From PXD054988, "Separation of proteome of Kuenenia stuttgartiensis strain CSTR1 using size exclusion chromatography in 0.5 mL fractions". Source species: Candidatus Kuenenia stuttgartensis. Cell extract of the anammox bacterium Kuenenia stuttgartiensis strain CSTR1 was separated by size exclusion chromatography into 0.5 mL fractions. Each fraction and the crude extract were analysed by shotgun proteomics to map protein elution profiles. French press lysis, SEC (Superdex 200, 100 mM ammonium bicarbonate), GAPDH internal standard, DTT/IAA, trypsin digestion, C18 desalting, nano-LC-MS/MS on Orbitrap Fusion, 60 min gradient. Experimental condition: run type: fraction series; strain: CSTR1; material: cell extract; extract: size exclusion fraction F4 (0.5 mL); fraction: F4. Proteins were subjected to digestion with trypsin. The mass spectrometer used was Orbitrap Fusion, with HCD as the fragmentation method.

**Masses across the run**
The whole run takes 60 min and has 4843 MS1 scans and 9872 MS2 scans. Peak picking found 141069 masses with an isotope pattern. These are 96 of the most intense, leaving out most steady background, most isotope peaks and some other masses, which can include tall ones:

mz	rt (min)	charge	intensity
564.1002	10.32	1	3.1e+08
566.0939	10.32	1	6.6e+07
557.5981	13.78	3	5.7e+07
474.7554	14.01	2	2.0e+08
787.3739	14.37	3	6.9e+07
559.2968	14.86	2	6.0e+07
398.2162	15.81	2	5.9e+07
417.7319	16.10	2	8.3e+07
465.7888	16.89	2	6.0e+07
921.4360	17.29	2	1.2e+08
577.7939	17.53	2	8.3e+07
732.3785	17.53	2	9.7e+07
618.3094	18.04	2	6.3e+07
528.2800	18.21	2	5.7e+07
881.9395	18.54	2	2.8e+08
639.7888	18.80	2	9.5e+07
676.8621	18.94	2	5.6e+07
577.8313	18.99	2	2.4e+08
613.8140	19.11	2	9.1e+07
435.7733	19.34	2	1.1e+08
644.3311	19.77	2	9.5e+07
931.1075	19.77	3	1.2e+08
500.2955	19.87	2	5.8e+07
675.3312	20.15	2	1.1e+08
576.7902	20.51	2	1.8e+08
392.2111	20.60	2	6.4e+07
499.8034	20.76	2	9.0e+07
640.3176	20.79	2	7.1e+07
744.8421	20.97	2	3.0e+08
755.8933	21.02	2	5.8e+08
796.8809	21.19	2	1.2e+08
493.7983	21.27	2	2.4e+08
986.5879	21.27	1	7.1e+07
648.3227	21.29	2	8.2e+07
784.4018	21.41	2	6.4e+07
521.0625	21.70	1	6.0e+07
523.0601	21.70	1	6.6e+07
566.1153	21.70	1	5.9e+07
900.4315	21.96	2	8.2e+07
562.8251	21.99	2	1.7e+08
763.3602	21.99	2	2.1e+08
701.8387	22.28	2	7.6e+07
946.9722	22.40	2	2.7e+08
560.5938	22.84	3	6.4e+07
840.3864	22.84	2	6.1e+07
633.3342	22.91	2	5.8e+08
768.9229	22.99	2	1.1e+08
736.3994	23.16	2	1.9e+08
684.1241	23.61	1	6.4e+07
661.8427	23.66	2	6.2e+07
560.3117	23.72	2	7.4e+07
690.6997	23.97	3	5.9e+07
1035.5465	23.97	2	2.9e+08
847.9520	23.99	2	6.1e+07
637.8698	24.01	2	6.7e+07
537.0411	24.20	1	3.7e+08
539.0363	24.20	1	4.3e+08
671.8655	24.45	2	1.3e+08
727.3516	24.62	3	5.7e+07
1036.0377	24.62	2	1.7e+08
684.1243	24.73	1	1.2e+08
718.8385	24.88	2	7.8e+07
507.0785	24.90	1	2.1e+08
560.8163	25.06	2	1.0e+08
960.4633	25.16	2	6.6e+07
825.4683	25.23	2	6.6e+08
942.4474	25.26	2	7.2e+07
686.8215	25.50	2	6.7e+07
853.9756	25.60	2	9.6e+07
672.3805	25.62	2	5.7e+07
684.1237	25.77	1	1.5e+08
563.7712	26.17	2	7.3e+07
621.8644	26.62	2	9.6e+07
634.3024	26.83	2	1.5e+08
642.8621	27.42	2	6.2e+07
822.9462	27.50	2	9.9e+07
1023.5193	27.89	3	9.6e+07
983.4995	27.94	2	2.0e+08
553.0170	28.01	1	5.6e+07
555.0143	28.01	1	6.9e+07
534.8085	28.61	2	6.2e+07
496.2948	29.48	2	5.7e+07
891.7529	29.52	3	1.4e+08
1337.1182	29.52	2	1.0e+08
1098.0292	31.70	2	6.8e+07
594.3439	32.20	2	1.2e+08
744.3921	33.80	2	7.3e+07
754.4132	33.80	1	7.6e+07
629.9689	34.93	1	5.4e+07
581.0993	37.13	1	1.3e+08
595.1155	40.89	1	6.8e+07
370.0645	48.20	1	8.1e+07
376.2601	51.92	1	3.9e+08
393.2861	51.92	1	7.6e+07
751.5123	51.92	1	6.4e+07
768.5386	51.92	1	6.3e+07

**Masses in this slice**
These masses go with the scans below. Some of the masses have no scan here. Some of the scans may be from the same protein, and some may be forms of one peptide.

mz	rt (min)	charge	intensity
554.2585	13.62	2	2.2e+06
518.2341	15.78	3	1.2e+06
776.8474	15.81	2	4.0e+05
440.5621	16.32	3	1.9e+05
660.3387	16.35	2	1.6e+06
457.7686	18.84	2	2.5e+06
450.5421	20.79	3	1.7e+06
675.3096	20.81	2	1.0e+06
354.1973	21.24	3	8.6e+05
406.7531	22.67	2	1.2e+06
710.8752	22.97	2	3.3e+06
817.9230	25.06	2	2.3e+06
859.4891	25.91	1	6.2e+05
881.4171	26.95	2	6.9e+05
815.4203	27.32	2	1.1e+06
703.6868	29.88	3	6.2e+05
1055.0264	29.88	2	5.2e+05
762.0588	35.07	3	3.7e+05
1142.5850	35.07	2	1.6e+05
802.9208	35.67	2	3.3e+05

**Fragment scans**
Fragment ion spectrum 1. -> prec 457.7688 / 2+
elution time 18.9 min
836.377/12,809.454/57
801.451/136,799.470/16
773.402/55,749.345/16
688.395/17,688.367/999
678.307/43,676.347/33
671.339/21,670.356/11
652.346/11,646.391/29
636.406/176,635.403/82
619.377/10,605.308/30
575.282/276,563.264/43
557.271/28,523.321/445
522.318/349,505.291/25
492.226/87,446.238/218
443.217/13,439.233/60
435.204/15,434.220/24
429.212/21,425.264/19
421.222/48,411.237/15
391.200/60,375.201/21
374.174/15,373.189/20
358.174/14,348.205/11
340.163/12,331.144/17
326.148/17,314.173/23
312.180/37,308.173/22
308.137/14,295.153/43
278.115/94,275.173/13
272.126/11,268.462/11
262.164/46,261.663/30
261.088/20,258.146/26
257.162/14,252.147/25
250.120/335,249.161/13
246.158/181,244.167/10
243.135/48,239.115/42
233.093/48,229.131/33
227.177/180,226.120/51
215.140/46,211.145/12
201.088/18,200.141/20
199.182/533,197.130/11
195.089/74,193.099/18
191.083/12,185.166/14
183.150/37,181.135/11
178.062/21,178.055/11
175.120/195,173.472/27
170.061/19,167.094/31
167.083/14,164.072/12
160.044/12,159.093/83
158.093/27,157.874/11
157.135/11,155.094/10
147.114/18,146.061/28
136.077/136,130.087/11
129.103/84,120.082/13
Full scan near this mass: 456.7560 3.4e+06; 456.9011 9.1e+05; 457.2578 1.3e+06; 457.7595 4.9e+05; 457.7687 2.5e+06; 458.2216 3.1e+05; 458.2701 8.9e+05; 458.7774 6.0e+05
Peptide candidates:
1. IILEAEAR (confidence 99%)
Peak identities:
ion	m/z
y1-NH3	158.09
y1	175.12
a2	199.18
int EA	201.09
int LE-CO	215.14
b2	227.18
y2-NH3	229.13
int LE	243.14
y2	246.16
int AEA	272.13
int LEA	314.17
y3-NH3	358.17
y3	375.20
y4-NH3	429.21
int LEAE	443.22
y4	446.24
y5-H2O	557.27
y5	575.28
y6-H2O	670.36
y6-NH3	671.34
y6	688.37
y7	801.45
Likely interfering peptide: NYLPIHR (2+, m/z 456.76): b2 278.12, y2 312.18, b3 391.20, y3 425.26, y4 522.32, y5 635.40

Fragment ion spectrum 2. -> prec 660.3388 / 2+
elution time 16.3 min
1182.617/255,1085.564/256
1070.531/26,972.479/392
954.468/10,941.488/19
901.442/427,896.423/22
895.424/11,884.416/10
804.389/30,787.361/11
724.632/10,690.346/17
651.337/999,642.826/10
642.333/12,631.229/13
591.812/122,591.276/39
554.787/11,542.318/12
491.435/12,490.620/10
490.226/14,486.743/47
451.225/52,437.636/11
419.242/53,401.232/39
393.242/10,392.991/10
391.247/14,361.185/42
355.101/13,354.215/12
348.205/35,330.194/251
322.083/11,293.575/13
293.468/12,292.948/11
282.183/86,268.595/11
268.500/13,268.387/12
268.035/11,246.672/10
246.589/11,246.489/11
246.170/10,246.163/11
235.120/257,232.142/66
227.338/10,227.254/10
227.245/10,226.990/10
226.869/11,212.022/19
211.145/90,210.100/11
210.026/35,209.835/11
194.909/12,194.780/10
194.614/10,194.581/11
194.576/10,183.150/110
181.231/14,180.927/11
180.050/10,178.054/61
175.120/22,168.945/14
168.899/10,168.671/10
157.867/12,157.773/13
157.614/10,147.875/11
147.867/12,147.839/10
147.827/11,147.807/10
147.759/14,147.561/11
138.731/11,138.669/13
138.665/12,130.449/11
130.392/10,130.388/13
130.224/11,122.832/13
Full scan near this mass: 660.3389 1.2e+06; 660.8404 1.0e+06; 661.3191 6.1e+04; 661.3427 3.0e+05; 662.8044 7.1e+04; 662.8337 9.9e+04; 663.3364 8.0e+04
Peptide candidates:
1. HPIAPNVTEEGR (confidence 99%)
Peak identities:
ion	m/z
y1	175.12
int PI-CO	183.15
int PI	211.15
y2	232.14
b2	235.12
int PIA	282.18
b3-H2O	330.19
b3	348.21
y3	361.19
a4	391.25
b4-H2O	401.23
b4	419.24
y8^2+	451.23
y9^2+	486.74
y4	490.23
y5	591.28
y11^2+	591.81
precursor-H2O^2+	651.34
y6	690.35
y7-NH3	787.36
y7	804.39
y8-NH3	884.42
y8	901.44
b9-H2O	941.49
y9-H2O	954.47
y9	972.48
b10-H2O	1070.53
y10	1085.56
y11	1182.62

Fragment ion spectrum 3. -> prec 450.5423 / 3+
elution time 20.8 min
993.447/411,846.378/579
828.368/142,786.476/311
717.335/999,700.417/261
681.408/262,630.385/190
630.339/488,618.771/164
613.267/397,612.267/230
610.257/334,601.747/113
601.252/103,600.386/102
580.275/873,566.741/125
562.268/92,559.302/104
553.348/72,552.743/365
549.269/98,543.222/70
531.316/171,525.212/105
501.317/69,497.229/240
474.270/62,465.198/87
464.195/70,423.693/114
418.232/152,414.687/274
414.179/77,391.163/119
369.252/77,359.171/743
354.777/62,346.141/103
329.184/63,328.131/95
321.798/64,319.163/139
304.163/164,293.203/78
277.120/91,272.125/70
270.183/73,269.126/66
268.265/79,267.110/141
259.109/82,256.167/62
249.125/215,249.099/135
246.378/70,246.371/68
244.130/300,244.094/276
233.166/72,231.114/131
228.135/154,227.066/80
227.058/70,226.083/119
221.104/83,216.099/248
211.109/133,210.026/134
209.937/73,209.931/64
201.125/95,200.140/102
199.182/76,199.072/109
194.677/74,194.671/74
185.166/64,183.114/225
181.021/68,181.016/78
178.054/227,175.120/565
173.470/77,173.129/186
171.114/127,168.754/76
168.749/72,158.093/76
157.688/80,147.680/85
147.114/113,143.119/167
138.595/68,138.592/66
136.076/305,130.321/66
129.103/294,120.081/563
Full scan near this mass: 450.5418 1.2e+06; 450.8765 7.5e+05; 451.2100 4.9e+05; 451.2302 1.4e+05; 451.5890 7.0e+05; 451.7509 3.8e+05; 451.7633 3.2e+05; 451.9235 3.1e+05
Peptide candidates:
1. LNEFEHEFER (confidence 99%)
Peak identities:
ion	m/z
Imm-F	120.08
y1-NH3	158.09
y1	175.12
a2	200.14
b2-NH3	211.11
int NE-CO	216.10
int NE-H2O	226.08
b2	228.14
int NE	244.09
int EH-H2O	249.10
int EF-CO	249.13
int EF-H2O	259.11
int EH	267.11
int EF	277.12
y2	304.16
a3	329.18
y5^2+	359.17
int NEF	391.16
int FEH	414.18
y6-H2O^2+	414.69
y6^2+	423.69
y7^2+	497.23
int EFEH	543.22
y8-H2O^2+	552.74
y4-H2O	562.27
y4	580.28
y9-NH3^2+	610.26
y9^2+	618.77
y5	717.34
y6-H2O	828.37
y6	846.38
y7	993.45

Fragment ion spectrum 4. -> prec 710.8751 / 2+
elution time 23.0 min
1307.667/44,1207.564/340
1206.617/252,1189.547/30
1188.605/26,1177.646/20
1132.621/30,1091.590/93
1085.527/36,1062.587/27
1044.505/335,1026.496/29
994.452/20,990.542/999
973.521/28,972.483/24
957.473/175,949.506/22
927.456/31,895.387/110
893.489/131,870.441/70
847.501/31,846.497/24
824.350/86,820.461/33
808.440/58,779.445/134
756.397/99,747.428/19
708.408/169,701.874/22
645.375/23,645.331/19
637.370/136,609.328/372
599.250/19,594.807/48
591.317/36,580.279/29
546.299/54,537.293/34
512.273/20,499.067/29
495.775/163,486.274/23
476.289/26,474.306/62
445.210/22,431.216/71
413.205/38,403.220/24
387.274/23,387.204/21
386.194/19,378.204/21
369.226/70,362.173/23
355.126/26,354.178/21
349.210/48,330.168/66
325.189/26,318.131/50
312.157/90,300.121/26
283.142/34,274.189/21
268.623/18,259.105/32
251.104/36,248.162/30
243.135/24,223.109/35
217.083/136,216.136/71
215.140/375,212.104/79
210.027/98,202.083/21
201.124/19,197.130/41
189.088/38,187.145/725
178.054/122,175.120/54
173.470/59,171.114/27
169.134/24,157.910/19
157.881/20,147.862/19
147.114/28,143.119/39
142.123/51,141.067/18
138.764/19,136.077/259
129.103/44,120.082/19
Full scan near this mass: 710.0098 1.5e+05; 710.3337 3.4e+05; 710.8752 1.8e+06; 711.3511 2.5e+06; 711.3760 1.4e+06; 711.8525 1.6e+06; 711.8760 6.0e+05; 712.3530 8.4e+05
Peptide candidates:
1. LTDTPNAAYSLVR (confidence 99%)
Peak identities:
ion	m/z
Imm-Y	136.08
y1	175.12
a2	187.15
int TD-CO	189.09
b2-H2O	197.13
int SL	201.12
int PN	212.10
b2	215.14
int TD	217.08
int YS-CO	223.11
int YS	251.10
y2	274.19
int PNA	283.14
int TDT-H2O	300.12
b3-H2O	312.16
int TDT	318.13
b3	330.17
int PNAA	354.18
y3	387.27
a4	403.22
b4-H2O	413.21
b4	431.22
y4	474.31
y9^2+	495.78
y10-H2O^2+	537.29
y10^2+	546.30
y11-H2O^2+	594.81
y5	637.37
y12-H2O^2+	645.33
precursor-H2O^2+	701.87
y6	708.41
y7	779.45
y8	893.49
y9-NH3	973.52
y9	990.54
y10	1091.59
y11-H2O	1188.61
y11	1206.62
y12	1307.67
Likely interfering peptide: TLYSSNFPYTTK (2+, m/z 711.35): y1 147.11, y2 248.16, y3 349.21, b3 378.20, y4 512.27, y5 609.33, y6 756.40, y7 870.44, y8 957.47, y9 1044.51, y10 1207.56

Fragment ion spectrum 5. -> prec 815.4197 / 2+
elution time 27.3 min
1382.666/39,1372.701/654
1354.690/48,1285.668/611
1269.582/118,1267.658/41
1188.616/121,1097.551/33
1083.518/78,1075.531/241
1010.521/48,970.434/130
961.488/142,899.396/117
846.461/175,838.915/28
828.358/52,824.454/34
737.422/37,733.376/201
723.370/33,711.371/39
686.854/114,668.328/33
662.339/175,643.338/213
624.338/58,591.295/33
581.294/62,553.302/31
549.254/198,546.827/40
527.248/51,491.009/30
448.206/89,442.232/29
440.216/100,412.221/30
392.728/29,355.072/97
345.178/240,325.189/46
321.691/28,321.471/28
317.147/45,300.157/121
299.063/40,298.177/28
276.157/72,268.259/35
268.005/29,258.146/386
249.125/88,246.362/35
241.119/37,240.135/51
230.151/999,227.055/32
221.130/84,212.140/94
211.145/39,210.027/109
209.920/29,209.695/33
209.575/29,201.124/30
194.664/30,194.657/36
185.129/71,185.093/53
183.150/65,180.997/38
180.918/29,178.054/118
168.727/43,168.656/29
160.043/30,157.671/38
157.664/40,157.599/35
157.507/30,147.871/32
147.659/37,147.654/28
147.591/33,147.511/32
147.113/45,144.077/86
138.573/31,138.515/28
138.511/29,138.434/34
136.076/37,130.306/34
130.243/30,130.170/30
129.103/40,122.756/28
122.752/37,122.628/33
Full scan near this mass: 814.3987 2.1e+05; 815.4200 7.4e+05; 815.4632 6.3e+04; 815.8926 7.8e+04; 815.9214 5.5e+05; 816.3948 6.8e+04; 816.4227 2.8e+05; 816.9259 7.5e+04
Peptide candidates: no peptide assigned
Seems to contain ions of: TFLGELAAC[Carbamidomethyl]SPSSYK (2+, m/z 815.89): y1 147.11, b2 249.13, y5 581.29, y6 668.33, y7 828.36, y8 899.40, y9 970.43, y10 1083.52, y12 1269.58, y13 1382.67

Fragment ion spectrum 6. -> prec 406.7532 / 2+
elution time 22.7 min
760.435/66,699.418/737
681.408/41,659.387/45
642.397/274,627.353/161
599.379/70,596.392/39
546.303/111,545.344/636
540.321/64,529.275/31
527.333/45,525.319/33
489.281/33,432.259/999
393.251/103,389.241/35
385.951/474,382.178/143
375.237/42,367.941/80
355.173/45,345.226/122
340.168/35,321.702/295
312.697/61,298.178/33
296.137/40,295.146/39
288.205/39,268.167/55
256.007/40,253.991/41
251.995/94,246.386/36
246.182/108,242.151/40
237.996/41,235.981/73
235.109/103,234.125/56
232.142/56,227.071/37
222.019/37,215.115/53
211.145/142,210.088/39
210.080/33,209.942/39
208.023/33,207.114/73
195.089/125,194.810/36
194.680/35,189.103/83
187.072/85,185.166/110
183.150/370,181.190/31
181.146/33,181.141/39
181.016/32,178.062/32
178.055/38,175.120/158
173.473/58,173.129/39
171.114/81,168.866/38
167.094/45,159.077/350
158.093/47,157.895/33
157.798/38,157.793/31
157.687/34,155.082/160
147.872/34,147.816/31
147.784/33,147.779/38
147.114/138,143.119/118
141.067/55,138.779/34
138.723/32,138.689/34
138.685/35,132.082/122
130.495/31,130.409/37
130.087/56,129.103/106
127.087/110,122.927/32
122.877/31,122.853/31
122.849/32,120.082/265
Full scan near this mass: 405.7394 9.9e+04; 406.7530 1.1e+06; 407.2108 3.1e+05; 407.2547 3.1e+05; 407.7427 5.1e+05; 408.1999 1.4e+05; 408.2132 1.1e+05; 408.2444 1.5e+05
Peptide candidates:
1. IGPLSLGR (confidence 99%)
Peak identities:
ion	m/z
a2	143.12
y1-NH3	158.09
b2	171.11
y1	175.12
y2-NH3	215.12
y2	232.14
b3	268.17
int PLS	298.18
y6-H2O^2+	312.70
y6^2+	321.70
y3	345.23
y4	432.26
y5-H2O	527.33
y5	545.34
y6	642.40
y7-H2O	681.41
y7	699.42

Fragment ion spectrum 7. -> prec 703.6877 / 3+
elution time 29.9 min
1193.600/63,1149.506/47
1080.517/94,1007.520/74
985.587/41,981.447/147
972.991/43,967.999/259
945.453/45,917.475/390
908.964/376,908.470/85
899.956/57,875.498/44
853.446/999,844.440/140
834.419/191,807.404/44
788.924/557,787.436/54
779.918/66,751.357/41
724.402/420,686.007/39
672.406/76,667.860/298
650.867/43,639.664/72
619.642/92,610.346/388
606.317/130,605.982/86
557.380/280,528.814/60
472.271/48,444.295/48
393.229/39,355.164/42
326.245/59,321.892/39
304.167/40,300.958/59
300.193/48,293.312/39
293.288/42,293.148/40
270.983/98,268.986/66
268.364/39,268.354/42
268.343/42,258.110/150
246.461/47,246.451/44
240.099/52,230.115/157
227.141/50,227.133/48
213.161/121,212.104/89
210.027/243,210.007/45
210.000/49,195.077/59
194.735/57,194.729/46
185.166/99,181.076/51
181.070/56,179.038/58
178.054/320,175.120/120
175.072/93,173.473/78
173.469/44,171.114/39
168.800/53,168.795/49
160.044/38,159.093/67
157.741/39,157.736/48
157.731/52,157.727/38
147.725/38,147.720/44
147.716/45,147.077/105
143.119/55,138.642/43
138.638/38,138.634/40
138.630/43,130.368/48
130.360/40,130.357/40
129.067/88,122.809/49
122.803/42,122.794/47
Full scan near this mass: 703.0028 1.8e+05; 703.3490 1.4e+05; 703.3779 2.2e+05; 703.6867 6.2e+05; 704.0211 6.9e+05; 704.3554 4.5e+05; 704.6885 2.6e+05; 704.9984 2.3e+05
Peptide candidates:
1. SSTQEELDYLRDDLGLVR (confidence 99%)
Peak identities:
ion	m/z
int LG-CO	143.12
a2	147.08
int LG	171.11
b2	175.07
y1	175.12
int LV-CO	185.17
int TQ-H2O	212.10
int LV	213.16
int TQ	230.12
b3-H2O	258.11
y4	444.30
y8^2+	472.27
y9^2+	528.81
y5	557.38
y10^2+	610.35
y11^2+	667.86
y6	672.41
y12^2+	724.40
y13-H2O^2+	779.92
y7	787.44
y13^2+	788.92
y14-H2O^2+	844.44
y14^2+	853.45
y15-H2O^2+	908.47
y15-NH3^2+	908.96
y15^2+	917.48
y16^2+	968.00
b10-NH3	1149.51

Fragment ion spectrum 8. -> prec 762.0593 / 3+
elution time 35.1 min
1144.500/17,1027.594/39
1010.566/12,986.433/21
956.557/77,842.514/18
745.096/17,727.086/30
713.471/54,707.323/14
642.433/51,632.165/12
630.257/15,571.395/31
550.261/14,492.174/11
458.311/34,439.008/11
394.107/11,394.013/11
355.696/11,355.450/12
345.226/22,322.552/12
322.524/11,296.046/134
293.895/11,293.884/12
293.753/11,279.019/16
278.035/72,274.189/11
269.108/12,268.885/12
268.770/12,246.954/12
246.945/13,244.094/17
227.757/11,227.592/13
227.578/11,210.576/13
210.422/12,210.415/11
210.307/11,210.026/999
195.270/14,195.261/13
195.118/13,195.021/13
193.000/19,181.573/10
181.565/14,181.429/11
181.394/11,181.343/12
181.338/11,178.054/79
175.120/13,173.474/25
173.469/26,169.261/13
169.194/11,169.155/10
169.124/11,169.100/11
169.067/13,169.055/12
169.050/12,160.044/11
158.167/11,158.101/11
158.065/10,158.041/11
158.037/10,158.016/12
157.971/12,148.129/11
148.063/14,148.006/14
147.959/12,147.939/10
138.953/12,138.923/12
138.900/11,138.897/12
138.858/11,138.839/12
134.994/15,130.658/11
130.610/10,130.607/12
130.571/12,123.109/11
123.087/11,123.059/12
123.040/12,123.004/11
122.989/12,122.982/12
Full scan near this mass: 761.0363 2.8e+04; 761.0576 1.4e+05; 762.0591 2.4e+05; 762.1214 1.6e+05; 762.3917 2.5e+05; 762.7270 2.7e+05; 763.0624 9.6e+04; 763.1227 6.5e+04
Peptide candidates:
1. GTPGMTGADLENLANEAALIAVR (confidence 90%)
Peak identities:
ion	m/z
y1	175.12
y2	274.19
y3	345.23
y4	458.31
y5	571.40
y6	642.43
y7	713.47
y8	842.51
y9	956.56
y10-NH3	1010.57
y10	1027.59
b12	1144.50

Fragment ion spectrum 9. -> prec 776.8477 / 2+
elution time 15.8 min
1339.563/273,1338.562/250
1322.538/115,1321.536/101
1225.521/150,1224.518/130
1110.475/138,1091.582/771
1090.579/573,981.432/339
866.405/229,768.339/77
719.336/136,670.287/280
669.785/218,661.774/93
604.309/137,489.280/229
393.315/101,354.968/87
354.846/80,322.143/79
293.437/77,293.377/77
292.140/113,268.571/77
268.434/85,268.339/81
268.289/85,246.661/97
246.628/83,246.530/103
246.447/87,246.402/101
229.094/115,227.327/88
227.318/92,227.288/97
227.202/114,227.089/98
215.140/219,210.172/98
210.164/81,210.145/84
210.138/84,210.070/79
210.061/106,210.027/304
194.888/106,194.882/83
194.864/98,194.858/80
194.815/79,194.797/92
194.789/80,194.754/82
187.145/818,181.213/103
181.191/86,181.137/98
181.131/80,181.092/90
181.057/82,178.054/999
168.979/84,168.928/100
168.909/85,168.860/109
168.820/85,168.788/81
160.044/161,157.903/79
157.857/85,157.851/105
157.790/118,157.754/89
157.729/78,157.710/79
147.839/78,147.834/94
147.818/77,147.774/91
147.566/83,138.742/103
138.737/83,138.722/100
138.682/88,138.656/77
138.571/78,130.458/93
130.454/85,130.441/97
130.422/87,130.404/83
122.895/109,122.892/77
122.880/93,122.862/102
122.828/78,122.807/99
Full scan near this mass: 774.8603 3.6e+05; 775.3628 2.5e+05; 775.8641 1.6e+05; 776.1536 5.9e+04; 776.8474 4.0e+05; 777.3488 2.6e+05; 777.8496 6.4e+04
Peptide candidates:
1. TINNEDFDDARDK (confidence 99%)
Peak identities:
ion	m/z
a2	187.15
b2	215.14
y4	489.28
y5	604.31
y11^2+	669.79
y11^2+ isotope	670.29
y6	719.34
precursor-NH3^2+	768.34
y7	866.41
y8	981.43
y9	1110.48
y10	1224.52
y10 isotope	1225.52
y11-NH3	1321.54
y11-NH3 isotope	1322.54
y11	1338.56
y11 isotope	1339.56

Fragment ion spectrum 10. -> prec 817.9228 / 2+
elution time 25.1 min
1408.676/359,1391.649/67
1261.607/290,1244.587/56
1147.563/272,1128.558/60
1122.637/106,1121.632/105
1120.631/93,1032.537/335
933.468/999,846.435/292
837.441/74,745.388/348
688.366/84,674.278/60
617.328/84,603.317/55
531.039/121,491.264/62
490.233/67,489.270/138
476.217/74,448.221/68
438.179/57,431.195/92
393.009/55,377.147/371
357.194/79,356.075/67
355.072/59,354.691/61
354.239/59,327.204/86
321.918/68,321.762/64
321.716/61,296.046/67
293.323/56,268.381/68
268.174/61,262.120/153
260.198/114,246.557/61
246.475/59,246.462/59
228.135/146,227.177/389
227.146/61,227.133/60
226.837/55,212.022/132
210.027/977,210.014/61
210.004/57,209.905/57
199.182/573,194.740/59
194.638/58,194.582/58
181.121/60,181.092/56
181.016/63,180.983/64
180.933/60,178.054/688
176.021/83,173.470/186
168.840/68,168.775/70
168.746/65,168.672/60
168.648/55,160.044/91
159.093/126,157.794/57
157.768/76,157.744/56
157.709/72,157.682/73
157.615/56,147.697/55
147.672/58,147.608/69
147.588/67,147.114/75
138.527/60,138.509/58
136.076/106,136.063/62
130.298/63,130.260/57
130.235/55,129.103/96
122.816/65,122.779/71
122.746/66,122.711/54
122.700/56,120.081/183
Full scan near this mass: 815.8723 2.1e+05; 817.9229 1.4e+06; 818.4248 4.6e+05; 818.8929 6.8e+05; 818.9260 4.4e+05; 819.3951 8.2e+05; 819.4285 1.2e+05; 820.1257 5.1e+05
Peptide candidates:
1. LIFNDVSTGAQNDLK (confidence 99%)
Peak identities:
ion	m/z
Imm-F	120.08
y1-H2O	129.10
y1	147.11
a2	199.18
b2	227.18
y2	260.20
int FND	377.15
int FNDV	476.22
y4	489.27
int IFND	490.23
b5	603.32
y5	617.33
y6	688.37
y7	745.39
y8	846.44
y9	933.47
y10	1032.54
y11	1147.56
y12-NH3	1244.59
y12	1261.61
y13-NH3	1391.65
y13	1408.68

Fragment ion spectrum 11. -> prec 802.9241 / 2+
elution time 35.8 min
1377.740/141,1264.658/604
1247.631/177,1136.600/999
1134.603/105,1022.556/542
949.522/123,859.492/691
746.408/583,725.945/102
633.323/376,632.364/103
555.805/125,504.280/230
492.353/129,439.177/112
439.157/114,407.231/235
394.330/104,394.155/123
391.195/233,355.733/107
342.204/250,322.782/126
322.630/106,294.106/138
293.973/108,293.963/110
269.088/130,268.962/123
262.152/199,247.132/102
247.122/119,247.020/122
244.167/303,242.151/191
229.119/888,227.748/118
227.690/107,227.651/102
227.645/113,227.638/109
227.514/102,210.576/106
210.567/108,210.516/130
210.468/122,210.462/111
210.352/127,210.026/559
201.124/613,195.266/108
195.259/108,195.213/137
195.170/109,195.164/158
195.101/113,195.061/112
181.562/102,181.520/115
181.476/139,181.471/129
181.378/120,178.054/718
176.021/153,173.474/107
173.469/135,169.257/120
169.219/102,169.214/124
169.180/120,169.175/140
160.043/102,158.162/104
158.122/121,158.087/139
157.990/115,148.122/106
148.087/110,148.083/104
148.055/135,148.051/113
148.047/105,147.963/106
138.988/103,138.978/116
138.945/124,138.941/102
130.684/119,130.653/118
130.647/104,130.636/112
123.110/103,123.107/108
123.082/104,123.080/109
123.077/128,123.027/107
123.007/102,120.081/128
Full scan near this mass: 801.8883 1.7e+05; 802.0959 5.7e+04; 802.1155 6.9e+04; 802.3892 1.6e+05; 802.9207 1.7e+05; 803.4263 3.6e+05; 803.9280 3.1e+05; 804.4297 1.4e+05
Peptide candidates:
1. DLLENALNMAIYPK (confidence 90%)
Peak identities:
ion	m/z
a2	201.12
b2	229.12
y2	244.17
b3	342.20
y3	407.23
y8	949.52
y10	1134.60
Likely interfering peptide: DLLQNYLLEIESR (2+, m/z 803.43): y2 262.15, y3 391.20, y4 504.28, y5 633.32, y6 746.41, y7 859.49, y8 1022.56, y9 1136.60, y10 1264.66, y11 1377.74

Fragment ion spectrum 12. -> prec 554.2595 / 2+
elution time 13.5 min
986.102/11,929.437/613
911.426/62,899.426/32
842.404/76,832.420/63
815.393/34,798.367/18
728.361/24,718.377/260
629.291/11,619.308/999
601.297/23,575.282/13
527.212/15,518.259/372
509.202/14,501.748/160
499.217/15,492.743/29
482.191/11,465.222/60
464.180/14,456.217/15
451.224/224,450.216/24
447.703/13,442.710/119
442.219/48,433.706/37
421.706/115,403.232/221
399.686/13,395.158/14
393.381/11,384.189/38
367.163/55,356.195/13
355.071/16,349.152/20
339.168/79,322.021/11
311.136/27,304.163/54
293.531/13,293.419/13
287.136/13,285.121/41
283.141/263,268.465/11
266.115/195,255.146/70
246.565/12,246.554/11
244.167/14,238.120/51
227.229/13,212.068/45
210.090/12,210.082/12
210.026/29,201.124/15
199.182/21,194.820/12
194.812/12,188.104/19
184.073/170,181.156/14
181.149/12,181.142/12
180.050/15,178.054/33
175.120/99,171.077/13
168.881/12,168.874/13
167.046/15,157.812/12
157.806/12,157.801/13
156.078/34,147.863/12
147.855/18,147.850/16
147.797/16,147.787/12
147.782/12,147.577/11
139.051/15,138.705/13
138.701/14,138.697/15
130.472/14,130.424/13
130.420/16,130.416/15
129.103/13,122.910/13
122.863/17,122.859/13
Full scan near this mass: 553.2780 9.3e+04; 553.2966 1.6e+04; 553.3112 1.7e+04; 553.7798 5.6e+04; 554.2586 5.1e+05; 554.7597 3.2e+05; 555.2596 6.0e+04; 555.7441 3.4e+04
Peptide candidates: unassigned

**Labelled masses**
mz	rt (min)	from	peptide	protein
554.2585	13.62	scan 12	unknown	-
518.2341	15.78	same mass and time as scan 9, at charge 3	TINNEDFDDARDK	FtsH
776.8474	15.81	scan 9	TINNEDFDDARDK	FtsH
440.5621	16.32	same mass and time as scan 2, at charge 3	HPIAPNVTEEGR	Exported protein (Q1Q250)
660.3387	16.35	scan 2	HPIAPNVTEEGR	Exported protein (Q1Q250)
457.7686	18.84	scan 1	IILEAEAR	FtsH
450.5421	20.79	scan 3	LNEFEHEFER	Putative membrane protein (Q1Q050)
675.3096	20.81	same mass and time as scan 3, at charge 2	LNEFEHEFER	Putative membrane protein (Q1Q050)
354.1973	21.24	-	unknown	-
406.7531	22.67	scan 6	IGPLSLGR	FtsH
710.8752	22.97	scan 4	LTDTPNAAYSLVR	Putative membrane protein (Q1Q050)
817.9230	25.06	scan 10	LIFNDVSTGAQNDLK	FtsH
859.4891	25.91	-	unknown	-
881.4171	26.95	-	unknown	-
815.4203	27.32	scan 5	unknown	-
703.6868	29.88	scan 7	SSTQEELDYLRDDLGLVR	kuste2859
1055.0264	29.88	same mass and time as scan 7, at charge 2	SSTQEELDYLRDDLGLVR	kuste2859
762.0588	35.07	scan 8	GTPGMTGADLENLANEAALIAVR	FtsH
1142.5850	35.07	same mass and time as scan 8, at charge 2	GTPGMTGADLENLANEAALIAVR	FtsH
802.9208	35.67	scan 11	DLLENALNMAIYPK	Exported protein (Q1Q250)

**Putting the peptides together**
- Scans 1, 6, 8, 9 and 10: 5 peptides of ATP-dependent zinc metalloprotease FtsH (FtsH, Q1Q1P0, Kuenenia stuttgartiensis). These scans cover residues 396-418, 423-435, 521-535, 554-561 and 593-600 of its 637 residues.
- Scans 2 and 11: 2 peptides of Exported protein (MotB_1, Q1Q250, Kuenenia stuttgartiensis). These scans cover residues 135-148 and 372-383 of its 395 residues.
- Scans 3 and 4: 2 peptides of Putative membrane protein (KsCSTR_05260, Q1Q050, Kuenenia stuttgartiensis). These scans cover residues 515-524 and 593-605 of its 652 residues.